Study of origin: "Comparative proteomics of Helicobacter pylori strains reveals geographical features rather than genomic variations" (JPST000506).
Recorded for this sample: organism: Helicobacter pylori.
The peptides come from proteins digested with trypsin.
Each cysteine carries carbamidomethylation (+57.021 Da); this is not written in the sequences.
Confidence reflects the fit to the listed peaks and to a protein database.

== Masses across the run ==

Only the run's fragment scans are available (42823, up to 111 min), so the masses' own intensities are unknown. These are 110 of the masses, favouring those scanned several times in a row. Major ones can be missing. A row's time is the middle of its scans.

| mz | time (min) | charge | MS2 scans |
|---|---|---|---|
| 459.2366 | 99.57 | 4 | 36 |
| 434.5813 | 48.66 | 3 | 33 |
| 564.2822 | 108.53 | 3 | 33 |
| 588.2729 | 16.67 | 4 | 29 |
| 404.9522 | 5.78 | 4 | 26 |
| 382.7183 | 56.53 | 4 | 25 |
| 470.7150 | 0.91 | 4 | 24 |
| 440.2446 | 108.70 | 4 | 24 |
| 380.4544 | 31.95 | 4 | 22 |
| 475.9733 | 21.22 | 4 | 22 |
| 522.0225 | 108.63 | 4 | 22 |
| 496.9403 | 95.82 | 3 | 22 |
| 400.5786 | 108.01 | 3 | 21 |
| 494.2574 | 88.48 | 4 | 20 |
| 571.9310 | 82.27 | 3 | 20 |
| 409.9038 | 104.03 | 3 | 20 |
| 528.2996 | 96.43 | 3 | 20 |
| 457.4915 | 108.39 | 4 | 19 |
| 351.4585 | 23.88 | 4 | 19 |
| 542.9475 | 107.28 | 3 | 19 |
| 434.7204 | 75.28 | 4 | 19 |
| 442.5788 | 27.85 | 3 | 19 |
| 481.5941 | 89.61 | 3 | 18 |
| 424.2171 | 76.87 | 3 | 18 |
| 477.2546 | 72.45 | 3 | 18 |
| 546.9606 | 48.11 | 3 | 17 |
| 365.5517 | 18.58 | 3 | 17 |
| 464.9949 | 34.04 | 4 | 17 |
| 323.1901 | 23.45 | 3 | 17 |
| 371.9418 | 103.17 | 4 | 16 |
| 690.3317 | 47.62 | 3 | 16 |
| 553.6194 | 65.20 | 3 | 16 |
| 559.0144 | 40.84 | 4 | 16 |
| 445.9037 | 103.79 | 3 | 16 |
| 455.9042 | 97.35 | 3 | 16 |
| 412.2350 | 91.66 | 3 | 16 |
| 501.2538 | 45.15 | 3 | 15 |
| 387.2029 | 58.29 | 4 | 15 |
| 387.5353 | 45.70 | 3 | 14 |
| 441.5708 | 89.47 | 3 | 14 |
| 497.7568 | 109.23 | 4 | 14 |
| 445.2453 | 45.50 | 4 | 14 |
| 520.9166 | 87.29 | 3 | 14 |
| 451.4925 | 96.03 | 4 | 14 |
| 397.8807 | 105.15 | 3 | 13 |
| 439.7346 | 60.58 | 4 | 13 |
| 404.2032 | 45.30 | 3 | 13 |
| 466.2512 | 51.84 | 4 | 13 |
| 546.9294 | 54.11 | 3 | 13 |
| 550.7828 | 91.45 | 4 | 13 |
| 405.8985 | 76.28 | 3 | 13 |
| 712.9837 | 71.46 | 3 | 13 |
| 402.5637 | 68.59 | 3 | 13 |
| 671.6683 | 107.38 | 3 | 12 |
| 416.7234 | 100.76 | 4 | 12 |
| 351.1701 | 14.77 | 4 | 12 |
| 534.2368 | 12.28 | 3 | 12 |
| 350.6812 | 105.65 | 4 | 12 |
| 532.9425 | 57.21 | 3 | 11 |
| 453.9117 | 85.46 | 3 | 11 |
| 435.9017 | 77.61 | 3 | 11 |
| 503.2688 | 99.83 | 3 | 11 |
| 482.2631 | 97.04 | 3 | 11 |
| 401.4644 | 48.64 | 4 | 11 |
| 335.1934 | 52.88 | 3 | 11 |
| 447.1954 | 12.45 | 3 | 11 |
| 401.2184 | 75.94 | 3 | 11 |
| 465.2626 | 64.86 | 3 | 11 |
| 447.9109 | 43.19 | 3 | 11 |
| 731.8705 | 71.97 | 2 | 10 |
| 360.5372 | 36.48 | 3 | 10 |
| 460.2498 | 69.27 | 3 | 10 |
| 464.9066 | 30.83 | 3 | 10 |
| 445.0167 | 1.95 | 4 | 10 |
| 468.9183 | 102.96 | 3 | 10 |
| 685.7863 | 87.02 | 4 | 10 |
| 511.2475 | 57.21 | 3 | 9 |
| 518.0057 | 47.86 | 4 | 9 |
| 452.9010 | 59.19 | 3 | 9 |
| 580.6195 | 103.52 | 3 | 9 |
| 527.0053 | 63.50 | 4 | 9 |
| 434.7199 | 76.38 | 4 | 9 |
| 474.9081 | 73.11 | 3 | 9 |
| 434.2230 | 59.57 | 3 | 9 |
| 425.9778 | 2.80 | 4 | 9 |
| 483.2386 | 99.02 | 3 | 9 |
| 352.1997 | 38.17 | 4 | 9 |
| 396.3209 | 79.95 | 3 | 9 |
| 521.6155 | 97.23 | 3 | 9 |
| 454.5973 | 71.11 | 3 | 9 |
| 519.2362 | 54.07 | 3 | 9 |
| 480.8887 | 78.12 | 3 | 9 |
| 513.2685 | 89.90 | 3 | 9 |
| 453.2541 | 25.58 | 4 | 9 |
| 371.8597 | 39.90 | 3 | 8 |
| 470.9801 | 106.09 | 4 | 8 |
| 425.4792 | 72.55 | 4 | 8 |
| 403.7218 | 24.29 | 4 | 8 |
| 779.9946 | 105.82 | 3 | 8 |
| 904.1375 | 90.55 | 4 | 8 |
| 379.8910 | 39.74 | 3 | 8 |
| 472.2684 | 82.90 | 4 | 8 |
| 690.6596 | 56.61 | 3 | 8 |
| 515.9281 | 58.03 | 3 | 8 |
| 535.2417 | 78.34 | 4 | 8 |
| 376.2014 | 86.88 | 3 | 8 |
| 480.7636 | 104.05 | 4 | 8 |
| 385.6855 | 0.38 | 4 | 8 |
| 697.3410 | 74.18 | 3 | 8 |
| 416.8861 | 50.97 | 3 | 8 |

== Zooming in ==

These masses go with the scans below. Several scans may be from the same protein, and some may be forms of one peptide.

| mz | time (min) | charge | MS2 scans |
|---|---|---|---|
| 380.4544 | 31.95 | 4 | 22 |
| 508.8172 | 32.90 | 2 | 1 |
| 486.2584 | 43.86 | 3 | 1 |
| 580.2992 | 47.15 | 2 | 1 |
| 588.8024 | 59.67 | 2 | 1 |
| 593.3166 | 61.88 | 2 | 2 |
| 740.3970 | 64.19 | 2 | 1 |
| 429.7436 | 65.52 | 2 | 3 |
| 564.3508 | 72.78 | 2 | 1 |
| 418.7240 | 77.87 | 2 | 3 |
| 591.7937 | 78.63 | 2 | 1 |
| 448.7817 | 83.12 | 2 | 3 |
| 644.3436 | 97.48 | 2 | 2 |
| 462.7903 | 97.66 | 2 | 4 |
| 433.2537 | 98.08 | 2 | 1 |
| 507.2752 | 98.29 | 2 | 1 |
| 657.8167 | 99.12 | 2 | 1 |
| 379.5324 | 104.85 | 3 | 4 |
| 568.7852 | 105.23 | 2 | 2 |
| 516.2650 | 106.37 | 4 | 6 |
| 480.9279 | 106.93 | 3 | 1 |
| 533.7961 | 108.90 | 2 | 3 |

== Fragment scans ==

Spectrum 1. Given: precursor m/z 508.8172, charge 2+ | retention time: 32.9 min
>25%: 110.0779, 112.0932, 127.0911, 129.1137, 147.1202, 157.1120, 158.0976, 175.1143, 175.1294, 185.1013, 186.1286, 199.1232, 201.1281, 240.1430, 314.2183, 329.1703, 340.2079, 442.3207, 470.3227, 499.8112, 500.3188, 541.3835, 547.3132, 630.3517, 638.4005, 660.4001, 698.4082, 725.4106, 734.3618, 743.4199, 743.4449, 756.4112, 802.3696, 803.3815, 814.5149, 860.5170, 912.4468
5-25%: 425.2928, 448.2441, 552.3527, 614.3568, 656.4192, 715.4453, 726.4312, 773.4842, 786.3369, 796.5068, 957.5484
Top candidate: RSLIVSSVR
Estimated probability: 99%
From: Lysine--tRNA ligase (lysS, P56126)
Annotation: 129.11 (a1); 860.52 (y8); 743.44 (b7); 547.31 (y5); 499.81 (prec-H2O²⁺); 660.40 (y6); 638.40 (b6-H2O); 656.42 (b6); 448.24 (y4); 552.35 (b5-NH3); 715.45 (a7); 773.48 (y7)

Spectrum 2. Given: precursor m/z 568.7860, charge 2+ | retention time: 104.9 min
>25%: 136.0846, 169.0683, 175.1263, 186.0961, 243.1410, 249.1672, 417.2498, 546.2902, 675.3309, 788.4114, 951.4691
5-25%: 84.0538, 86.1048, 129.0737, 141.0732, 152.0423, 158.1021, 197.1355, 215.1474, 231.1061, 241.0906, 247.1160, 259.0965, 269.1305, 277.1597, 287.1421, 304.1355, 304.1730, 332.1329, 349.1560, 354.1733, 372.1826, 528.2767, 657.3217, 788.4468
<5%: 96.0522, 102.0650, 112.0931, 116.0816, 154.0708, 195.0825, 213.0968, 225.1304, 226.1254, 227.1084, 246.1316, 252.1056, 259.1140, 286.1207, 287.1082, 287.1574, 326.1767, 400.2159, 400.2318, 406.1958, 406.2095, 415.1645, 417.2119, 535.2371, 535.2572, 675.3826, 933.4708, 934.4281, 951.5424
Top candidate: GQYLEEIER
Estimated probability: 99%
From: 2-oxoglutarate synthase subunit alpha (HGK51_02895, A0ABD7CBN9)
Annotation: 951.47 (y7); 675.33 (y5); 788.41 (y6); 546.29 (y4); 417.25 (y3); 657.32 (y5-H2O); 349.16 (b3); 528.28 (y4-H2O); 535.24 (internal-YLEE); 406.20 (internal-YLE); 400.22 (y3-NH3); 933.47 (y7-H2O)

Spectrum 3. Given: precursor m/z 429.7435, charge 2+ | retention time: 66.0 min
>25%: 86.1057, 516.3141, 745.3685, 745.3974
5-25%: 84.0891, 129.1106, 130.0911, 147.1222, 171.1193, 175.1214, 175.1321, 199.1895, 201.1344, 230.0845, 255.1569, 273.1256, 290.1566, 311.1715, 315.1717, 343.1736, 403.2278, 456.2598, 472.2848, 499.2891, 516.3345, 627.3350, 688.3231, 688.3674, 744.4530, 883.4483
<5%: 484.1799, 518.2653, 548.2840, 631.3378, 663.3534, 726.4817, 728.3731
Top candidate: IGGDLIDR
Estimated probability: 99%
From: 2-oxoglutarate synthase subunit alpha (HGK51_02895, A0ABD7CBN9)
Annotation: 745.40 (y7); 516.31 (y4); 688.37 (y6); 175.12 (y1); 499.29 (y4-NH3); 403.23 (y3); 631.34 (y5)

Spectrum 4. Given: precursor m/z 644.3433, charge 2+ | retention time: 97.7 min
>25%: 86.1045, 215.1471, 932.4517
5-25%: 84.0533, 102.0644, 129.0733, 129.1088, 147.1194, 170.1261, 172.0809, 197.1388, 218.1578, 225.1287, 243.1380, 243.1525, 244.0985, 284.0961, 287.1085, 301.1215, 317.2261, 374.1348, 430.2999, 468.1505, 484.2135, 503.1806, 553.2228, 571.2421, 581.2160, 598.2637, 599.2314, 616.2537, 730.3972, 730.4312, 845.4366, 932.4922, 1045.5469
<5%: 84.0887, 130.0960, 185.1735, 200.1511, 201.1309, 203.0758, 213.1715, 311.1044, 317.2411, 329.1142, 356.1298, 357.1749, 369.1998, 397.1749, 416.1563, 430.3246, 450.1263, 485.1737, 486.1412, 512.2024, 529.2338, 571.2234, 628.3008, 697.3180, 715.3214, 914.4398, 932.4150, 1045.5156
Top candidate: EIISDGNELVAK
Estimated probability: 90%
From: 2-oxoglutarate synthase subunit alpha (HGK51_02895, A0ABD7CBN9)
Annotation: 932.45 (y9); 243.14 (b2); 730.40 (y7); 1045.55 (y10); 430.30 (y4); 845.44 (y8); 914.44 (y9-H2O)

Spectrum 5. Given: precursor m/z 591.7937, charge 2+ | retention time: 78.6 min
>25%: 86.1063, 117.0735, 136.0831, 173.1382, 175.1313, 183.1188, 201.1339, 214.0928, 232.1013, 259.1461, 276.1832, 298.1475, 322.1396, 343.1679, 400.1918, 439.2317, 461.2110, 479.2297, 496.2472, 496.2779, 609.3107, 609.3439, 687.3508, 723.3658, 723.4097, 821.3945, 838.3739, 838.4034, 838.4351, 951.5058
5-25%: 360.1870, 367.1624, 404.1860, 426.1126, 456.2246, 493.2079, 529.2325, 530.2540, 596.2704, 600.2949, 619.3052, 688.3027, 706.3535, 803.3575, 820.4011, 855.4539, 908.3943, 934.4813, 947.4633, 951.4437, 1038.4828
Top candidate: SGSLDNLGYTR
Estimated probability: 99%
From: DNA polymerase III subunit alpha (dnaE, Q9ZJF9)
Annotation: 496.25 (y4); 723.37 (y6); 838.40 (y7); 609.34 (y5); 322.14 (internal-GYT); 439.23 (y3); 479.23 (y4-NH3); 951.51 (y8); 821.39 (y7-NH3); 706.35 (y6-NH3); 820.40 (y7-H2O); 934.48 (y8-NH3)

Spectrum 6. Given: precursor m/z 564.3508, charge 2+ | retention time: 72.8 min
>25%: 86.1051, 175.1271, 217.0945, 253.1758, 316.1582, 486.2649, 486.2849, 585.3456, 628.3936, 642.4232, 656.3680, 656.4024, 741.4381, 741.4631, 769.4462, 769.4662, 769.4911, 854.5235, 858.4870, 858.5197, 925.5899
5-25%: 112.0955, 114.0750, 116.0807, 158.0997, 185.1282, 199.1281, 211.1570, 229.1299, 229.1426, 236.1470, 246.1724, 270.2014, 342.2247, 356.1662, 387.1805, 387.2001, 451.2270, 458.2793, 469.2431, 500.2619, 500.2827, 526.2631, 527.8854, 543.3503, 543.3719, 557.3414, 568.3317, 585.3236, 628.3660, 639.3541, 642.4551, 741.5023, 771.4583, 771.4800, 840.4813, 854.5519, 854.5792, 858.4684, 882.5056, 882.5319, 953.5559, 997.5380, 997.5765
Top candidate: LRSEVALIAR
Estimated probability: 99%
From: Aspartate--tRNA(Asp/Asn) ligase (aspS, A0A7K1P144)
Annotation: 656.37 (b6); 769.47 (b7); 858.52 (y8); 642.42 (y6); 486.26 (b4); 585.35 (b5); 882.53 (b8); 229.13 (y2-NH3); 639.35 (b6-NH3); 543.37 (y5); 771.48 (y7); 997.58 (y9-NH3); 840.48 (y8-H2O); 458.28 (a4); 469.24 (b4-NH3); 854.55 (a8)

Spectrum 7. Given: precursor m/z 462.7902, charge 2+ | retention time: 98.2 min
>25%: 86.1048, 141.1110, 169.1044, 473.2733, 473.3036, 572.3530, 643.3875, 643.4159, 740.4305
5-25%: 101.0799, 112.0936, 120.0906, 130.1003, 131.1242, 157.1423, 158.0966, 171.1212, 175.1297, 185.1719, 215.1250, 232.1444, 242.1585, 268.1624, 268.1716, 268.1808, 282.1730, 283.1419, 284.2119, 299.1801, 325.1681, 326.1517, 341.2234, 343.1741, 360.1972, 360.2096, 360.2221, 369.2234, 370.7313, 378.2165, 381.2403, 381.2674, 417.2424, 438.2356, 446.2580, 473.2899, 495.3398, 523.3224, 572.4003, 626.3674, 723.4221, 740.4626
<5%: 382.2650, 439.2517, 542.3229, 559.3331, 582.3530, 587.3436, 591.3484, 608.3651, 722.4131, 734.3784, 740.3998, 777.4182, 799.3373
Top candidate: AIPAVLQGR
Estimated probability: 99%
From: DEAD-box ATP-dependent RNA helicase RhpA (rhpA, O25029)
Annotation: 572.35 (y5); 643.39 (y6); 740.43 (y7); 473.29 (y4); 370.73 (y7²⁺); 343.17 (y3-NH3); 360.20 (y3); 232.14 (y2); 723.42 (y7-NH3); 626.37 (y6-NH3)

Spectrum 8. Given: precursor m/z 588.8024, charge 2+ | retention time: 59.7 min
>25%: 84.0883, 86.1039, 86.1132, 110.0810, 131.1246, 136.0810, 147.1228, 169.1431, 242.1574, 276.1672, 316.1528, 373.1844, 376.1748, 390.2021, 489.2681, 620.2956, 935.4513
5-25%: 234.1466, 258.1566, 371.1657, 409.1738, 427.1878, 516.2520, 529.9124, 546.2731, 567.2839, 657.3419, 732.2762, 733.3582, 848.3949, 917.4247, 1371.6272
Top candidate: IQSDLMVNEK
Estimated probability: 90%
From: DNA polymerase III subunit alpha (dnaE, Q9ZJF9)
Annotation: 316.15 (internal-SDL); 489.27 (y4); 935.45 (y8); 390.20 (y3); 620.30 (y5); 427.19 (b4-NH3); 917.42 (y8-H2O)

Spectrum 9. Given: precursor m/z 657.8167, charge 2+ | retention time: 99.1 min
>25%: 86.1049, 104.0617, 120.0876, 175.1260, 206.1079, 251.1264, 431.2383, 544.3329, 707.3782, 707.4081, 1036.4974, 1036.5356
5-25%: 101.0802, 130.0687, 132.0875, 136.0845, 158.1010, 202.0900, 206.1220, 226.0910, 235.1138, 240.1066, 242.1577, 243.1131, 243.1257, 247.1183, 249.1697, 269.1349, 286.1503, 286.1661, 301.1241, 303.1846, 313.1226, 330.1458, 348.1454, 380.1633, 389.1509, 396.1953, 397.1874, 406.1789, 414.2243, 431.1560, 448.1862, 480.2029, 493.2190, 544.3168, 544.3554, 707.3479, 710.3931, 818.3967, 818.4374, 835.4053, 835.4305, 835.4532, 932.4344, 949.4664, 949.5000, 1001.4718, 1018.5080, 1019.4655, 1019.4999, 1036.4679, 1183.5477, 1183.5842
Top candidate: MFSNQYIQQR
Estimated probability: 99%
From: Lysine--tRNA ligase (lysS, P56126)
Annotation: 251.13 (a2); 707.38 (y5); 431.24 (y3); 1036.54 (y8); 544.32 (y4); 303.18 (y2); 286.15 (y2-NH3); 1019.50 (y8-NH3); 835.45 (y6); 1018.51 (y8-H2O); 949.50 (y7); 480.20 (b4); 348.15 (b3-H2O); 1183.58 (y9)

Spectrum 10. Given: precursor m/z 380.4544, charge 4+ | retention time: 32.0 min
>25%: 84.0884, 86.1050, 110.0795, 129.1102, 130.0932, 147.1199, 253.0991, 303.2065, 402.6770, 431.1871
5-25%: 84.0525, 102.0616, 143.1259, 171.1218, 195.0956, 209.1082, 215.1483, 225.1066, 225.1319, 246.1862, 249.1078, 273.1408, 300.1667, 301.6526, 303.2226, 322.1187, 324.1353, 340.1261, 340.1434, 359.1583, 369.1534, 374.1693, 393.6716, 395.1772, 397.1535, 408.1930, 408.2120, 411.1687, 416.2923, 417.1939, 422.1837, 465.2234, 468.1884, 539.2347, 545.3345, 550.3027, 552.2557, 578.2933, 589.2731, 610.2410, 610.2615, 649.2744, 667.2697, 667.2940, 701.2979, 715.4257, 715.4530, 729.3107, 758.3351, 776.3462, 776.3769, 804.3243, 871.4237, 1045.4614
Top candidate: GSDHAAQHGIELGVK
Estimated probability: 99%
From: Adhesin-binding fucosylated histo-blood group antigen (babB, Q7WV77)
Annotation: 303.21 (y3); 431.19 (b9²⁺); 402.68 (b8²⁺); 416.29 (y4); 322.12 (internal-SDH-H2O); 340.13 (internal-SDH); 246.19 (y2); 715.45 (y7); 411.17 (internal-SDHA); 324.14 (internal-DHA); 422.18 (b9-H2O²⁺); 545.33 (y5); 667.29 (b7); 369.15 (a4); 539.23 (b6); 468.19 (b5); 393.67 (b8-H2O²⁺); 552.26 (b11²⁺); 397.15 (b4); 649.27 (b7-H2O)

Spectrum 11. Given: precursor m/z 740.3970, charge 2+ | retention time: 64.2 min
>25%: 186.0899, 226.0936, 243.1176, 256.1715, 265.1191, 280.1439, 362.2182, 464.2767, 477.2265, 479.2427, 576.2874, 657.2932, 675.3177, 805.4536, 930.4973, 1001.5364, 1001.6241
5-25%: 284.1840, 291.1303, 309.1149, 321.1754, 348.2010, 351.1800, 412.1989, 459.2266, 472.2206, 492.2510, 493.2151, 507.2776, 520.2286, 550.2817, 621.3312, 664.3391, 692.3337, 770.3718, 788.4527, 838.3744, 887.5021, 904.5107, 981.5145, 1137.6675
Top candidate: NAGVHAAALVVDSQK
Estimated probability: 90%
From: DNA polymerase III subunit alpha (dnaE, Q9ZJF9)
Annotation: 186.09 (b2); 280.14 (internal-HAA); 477.23 (y4); 479.24 (b5); 576.29 (y5); 675.32 (b8-NH3); 459.23 (y4-H2O); 788.45 (y7); 351.18 (internal-HAAA); 550.28 (b6); 692.33 (b8); 904.51 (b10)

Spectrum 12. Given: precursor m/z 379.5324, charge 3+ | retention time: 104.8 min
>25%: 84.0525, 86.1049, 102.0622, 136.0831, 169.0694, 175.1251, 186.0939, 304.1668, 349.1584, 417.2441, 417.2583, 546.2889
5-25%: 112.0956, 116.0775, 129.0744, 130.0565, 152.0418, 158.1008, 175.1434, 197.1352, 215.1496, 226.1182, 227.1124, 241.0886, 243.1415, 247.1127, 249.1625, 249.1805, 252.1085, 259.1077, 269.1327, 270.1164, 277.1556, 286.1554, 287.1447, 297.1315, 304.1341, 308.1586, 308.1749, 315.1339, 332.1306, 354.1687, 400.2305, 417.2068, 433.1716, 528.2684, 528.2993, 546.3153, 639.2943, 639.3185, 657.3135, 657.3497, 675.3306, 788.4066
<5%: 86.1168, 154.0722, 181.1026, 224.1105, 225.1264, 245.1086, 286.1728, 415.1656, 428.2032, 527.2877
The same neutral mass as scan 2, in a different charge state and at about the same time. The peaks in common include that scan's y3, y4, y5 and y6.
Top candidate: GQYLEEIER
Estimated probability: 99%
From: 2-oxoglutarate synthase subunit alpha (HGK51_02895, A0ABD7CBN9)
Annotation: 304.17 (y2); 546.29 (y4); 417.24 (y3); 528.27 (y4-H2O); 657.31 (y5-H2O); 332.13 (b3-NH3); 675.33 (y5); 286.16 (y2-H2O); 788.41 (y6)

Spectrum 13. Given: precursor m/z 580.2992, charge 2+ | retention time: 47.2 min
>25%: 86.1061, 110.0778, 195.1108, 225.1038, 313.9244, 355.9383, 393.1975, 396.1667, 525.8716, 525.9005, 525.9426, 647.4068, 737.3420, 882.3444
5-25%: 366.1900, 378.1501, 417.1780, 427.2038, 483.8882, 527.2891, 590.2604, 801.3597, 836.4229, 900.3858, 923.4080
Top candidate: HSVHEFYIK
Estimated probability: 90%
From: DNA polymerase III subunit alpha (dnaE, Q9ZJF9)
Annotation: 737.34 (b6); 836.42 (y6); 590.26 (b5); 900.39 (b7)

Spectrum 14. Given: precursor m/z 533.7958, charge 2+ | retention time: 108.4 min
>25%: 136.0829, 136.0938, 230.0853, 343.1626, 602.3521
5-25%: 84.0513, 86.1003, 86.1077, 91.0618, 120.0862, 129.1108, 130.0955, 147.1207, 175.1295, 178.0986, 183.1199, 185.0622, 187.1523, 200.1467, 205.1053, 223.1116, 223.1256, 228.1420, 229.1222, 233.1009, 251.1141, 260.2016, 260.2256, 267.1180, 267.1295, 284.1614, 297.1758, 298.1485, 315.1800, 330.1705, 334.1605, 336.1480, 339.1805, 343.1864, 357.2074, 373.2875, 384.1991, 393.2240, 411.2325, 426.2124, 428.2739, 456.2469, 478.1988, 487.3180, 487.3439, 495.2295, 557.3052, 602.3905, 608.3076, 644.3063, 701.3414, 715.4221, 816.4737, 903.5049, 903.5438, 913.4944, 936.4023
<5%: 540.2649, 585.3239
Top candidate: YSTLN[Deamidated]NLIK
Estimated probability: 95%
From: Adhesin-binding fucosylated histo-blood group antigen (babB, Q7WV77)
Annotation: 602.35 (y5); 223.11 (a2); 715.42 (y6); 260.20 (y2); 487.32 (y4); 816.47 (y7); 903.50 (y8); 373.29 (y3); 585.32 (y5-NH3)

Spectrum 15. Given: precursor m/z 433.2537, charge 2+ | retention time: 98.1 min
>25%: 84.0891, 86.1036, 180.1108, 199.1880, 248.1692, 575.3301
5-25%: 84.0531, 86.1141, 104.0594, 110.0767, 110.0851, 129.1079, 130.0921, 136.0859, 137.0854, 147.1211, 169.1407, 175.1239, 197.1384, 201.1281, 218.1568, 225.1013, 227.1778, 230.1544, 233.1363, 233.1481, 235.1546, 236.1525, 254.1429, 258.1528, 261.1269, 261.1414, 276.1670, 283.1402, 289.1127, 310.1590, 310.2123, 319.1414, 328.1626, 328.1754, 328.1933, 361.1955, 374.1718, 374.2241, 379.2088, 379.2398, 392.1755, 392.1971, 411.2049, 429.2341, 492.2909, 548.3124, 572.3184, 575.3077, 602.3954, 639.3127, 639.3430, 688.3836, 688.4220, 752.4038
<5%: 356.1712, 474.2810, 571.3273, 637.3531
Top candidate: LIM[Oxidation]LMTK
Estimated probability: 85%
From: Aspartate--tRNA(Asp/Asn) ligase (aspS, A0A7K1P144)
Annotation: 492.29 (y4); 639.31 (y5); 752.40 (y6); 230.15 (y2-H2O); 227.18 (b2); 310.21 (b3-CH4SO); 361.20 (y3-H2O); 474.28 (y4-H2O)

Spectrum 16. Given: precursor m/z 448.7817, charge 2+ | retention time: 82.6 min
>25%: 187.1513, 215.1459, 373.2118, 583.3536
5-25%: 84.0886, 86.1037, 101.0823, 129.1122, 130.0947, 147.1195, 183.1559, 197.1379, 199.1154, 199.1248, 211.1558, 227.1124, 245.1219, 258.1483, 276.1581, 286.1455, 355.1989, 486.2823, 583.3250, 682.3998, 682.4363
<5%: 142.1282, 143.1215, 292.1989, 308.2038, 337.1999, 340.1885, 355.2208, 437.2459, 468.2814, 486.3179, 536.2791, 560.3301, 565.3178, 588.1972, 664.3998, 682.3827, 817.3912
Top candidate: TIVPLPEK
Estimated probability: 95%
From: Lysine--tRNA ligase (lysS, P56126)
Annotation: 373.21 (y3); 583.35 (y5); 258.15 (y2-H2O); 682.40 (y6); 355.20 (y3-H2O); 276.16 (y2); 340.19 (internal-LPE); 468.28 (y4-H2O); 664.40 (y6-H2O)

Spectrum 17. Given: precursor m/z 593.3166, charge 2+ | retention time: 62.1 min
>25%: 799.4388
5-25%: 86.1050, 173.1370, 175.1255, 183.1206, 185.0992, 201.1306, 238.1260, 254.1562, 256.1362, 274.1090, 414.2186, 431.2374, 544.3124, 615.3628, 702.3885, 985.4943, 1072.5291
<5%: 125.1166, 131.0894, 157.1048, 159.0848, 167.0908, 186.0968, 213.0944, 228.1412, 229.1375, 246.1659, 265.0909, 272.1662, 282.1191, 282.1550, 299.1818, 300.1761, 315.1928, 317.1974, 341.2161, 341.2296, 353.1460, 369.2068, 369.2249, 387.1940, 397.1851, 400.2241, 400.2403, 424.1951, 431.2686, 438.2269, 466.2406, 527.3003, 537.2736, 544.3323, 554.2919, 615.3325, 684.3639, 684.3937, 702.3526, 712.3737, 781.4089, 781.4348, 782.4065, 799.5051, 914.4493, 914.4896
Top candidate: LSADPSAINAAR
Estimated probability: 99%
From: Adhesin-binding fucosylated histo-blood group antigen (babB, Q7WV77)
Annotation: 799.44 (y8); 702.39 (y7); 615.36 (y6); 544.31 (y5); 431.24 (y4); 985.49 (y10); 1072.53 (y11); 781.43 (y8-H2O); 299.18 (y3-H2O); 387.19 (b4); 400.22 (y8²⁺); 782.41 (y8-NH3); 317.20 (y3); 554.29 (internal-PSAINA); 527.30 (y5-NH3)

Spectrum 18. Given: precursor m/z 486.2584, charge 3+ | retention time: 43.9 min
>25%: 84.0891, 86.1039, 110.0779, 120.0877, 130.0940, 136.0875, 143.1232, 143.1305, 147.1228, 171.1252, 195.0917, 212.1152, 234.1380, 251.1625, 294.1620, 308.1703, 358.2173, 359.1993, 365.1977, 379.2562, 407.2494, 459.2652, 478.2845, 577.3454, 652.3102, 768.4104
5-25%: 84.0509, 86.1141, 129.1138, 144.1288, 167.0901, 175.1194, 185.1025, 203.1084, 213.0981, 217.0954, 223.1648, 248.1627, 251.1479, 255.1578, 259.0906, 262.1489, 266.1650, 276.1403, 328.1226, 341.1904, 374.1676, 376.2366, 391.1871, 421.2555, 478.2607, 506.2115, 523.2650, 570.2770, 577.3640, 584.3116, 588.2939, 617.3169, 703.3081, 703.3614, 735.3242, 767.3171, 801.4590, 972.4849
Top candidate: AVIHGVIDEM[Oxidation]QTK
Estimated probability: 90%
From: Outer membrane protein (BIZ48_06980, A0A1Q9JBZ5)
Annotation: 478.28 (b5); 577.35 (b6); 359.20 (y3-NH3); 248.16 (y2); 421.26 (b4); 767.32 (y6)

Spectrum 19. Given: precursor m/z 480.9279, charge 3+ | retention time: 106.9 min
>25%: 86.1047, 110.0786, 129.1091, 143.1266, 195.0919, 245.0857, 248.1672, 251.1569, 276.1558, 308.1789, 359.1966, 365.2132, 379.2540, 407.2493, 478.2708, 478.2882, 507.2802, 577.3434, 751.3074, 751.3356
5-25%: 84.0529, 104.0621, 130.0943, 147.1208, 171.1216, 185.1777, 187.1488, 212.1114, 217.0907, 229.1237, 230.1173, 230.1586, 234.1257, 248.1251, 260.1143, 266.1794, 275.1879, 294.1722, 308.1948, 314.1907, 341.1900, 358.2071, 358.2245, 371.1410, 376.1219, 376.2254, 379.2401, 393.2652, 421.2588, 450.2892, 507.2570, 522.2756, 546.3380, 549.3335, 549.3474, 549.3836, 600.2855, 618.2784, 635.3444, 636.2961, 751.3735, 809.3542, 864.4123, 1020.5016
Relative to scan 18, this peptide measures about 15.99 Da lighter. The peaks in common include scan 18's b4 and b6. Shifted by that mass: that scan's y6 to 751.34.
Top candidate: AVIHGVIDEMQTK
Estimated probability: 99%
From: Outer membrane protein (BIZ48_06980, A0A1Q9JBZ5)
Annotation: 577.34 (b6); 359.20 (y3-NH3); 478.27 (b5); 751.34 (y6); 376.23 (y3); 1020.50 (y9); 421.26 (b4); 549.35 (a6); 636.30 (y5); 507.26 (y4); 864.41 (y7); 358.21 (y3-H2O)

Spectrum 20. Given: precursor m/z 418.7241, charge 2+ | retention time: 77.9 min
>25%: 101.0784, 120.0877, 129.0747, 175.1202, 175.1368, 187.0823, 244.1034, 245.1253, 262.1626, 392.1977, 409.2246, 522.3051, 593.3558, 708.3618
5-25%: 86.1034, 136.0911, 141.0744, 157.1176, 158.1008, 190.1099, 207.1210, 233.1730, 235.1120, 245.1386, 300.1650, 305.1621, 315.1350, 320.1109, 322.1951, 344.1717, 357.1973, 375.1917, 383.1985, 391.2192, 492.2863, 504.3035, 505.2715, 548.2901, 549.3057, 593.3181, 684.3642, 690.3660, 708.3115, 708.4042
Top candidate: GADALFSR
Estimated probability: 50%
Other candidates: GADAIFSR [50%]
These differ only by I and L, which have the same mass.
From: Aspartate--tRNA(Asp/Asn) ligase (aspS, A0A7K1P144)
Annotation for the leading candidate: 522.31 (y4); 409.22 (y3); 708.36 (y6); 593.36 (y5); 392.20 (y3-NH3); 175.12 (y1); 245.13 (y2-NH3); 690.37 (y6-H2O); 391.22 (y3-H2O); 315.14 (b4); 504.30 (y4-H2O); 505.27 (y4-NH3)

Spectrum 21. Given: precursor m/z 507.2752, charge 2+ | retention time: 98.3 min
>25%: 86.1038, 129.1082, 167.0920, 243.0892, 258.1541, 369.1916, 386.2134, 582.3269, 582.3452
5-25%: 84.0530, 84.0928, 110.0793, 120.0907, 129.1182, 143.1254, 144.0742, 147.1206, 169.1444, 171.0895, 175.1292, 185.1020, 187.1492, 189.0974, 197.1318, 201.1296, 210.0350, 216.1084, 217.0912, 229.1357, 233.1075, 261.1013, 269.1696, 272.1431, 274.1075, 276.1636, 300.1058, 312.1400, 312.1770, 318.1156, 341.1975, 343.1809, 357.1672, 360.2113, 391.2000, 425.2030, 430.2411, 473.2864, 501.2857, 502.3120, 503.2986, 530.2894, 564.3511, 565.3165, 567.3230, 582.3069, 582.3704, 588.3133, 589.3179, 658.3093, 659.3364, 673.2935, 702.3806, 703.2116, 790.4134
Top candidate: EMGIPVGPGR at M+1
Estimated probability: 45%
From: DNA polymerase III subunit alpha (dnaE, Q9ZJF9), if the peptide is right
Annotation: 582.33 (y6); 386.21 (y4); 369.19 (y4-NH3); 318.12 (b3); 565.32 (y6-NH3); 300.11 (b3-H2O)

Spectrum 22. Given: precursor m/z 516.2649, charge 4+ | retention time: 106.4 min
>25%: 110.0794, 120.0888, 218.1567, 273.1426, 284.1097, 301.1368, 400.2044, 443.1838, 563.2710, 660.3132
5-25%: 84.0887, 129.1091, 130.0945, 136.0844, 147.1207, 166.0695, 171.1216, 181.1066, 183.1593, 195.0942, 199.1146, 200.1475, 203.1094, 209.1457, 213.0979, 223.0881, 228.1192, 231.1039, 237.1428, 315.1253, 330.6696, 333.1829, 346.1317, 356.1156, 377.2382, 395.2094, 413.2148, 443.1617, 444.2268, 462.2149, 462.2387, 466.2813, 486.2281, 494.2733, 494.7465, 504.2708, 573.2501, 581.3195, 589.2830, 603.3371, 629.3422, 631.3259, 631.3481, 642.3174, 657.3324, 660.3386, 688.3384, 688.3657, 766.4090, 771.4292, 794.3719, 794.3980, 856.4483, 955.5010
Top candidate: YHVSGLHHGPIGFPTEDAK
Estimated probability: 90%
From: 2-oxoglutarate synthase subunit alpha (HGK51_02895, A0ABD7CBN9)
Annotation: 301.14 (b2); 660.31 (y6); 400.20 (b3); 563.27 (y5); 494.75 (b9²⁺); 333.18 (y3); 657.33 (b6); 642.32 (y6-H2O); 794.40 (b7); 330.67 (y6²⁺); 629.34 (a6); 462.21 (y4); 766.41 (a7)

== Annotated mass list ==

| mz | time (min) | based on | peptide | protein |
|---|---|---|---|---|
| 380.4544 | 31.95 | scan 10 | GSDHAAQHGIELGVK | babB |
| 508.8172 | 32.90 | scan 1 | RSLIVSSVR | lysS |
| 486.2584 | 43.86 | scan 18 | AVIHGVIDEM[Oxidation]QTK | Outer membrane protein (A0A1Q9JBZ5) |
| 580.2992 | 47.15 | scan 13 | HSVHEFYIK | dnaE |
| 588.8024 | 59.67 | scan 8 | IQSDLMVNEK | dnaE |
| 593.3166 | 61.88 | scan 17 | LSADPSAINAAR | babB |
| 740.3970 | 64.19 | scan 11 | NAGVHAAALVVDSQK | dnaE |
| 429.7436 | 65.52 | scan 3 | IGGDLIDR | 2-oxoglutarate synthase subunit alpha (A0ABD7CBN9) |
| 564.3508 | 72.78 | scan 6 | LRSEVALIAR | aspS |
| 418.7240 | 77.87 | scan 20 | GADALFSR (I or L uncertain) | aspS |
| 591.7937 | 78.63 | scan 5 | SGSLDNLGYTR | dnaE |
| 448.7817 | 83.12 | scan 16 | TIVPLPEK | lysS |
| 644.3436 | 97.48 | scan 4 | EIISDGNELVAK | 2-oxoglutarate synthase subunit alpha (A0ABD7CBN9) |
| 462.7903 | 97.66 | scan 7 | AIPAVLQGR | rhpA |
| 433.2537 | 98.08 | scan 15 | LIM[Oxidation]LMTK | aspS |
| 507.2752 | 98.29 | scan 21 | EMGIPVGPGR at M+1 (only a guess) | dnaE, if the peptide is right |
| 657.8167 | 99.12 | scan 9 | MFSNQYIQQR | lysS |
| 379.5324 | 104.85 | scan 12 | GQYLEEIER | 2-oxoglutarate synthase subunit alpha (A0ABD7CBN9) |
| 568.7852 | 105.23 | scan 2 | GQYLEEIER | 2-oxoglutarate synthase subunit alpha (A0ABD7CBN9) |
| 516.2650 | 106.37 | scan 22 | YHVSGLHHGPIGFPTEDAK | 2-oxoglutarate synthase subunit alpha (A0ABD7CBN9) |
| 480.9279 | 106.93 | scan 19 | AVIHGVIDEMQTK | Outer membrane protein (A0A1Q9JBZ5) |
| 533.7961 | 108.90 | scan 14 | YSTLN[Deamidated]NLIK | babB |

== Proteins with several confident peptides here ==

- Scans 1, 9 and 16: 3 peptides of Lysine--tRNA ligase (lysS, P56126). These scans cover residues 1-10, 138-145 and 176-184 of its 501 residues.
- Scans 2, 3, 4, 12 and 22: 4 peptides of 2-oxoglutarate synthase subunit alpha (HGK51_02895, A0ABD7CBN9). These scans cover residues 3-14, 226-252 and 338-346 of its 375 residues.
- Scans 5, 8, 11 and 13: 4 peptides of DNA polymerase III subunit alpha (dnaE, Q9ZJF9). These scans cover residues 248-256, 541-555, 918-928 and 1188-1197 of its 1211 residues. Scan 21 may belong here too.
- Scans 6, 15 and 20: 3 peptides of Aspartate--tRNA(Asp/Asn) ligase (aspS, A0A7K1P144). These scans cover residues 140-149, 326-333 and 530-536 of its 577 residues.
- Scans 10, 14 and 17: 3 peptides of Adhesin-binding fucosylated histo-blood group antigen (babB, Q7WV77). These scans cover residues 63-83 and 695-709 of its 734 residues.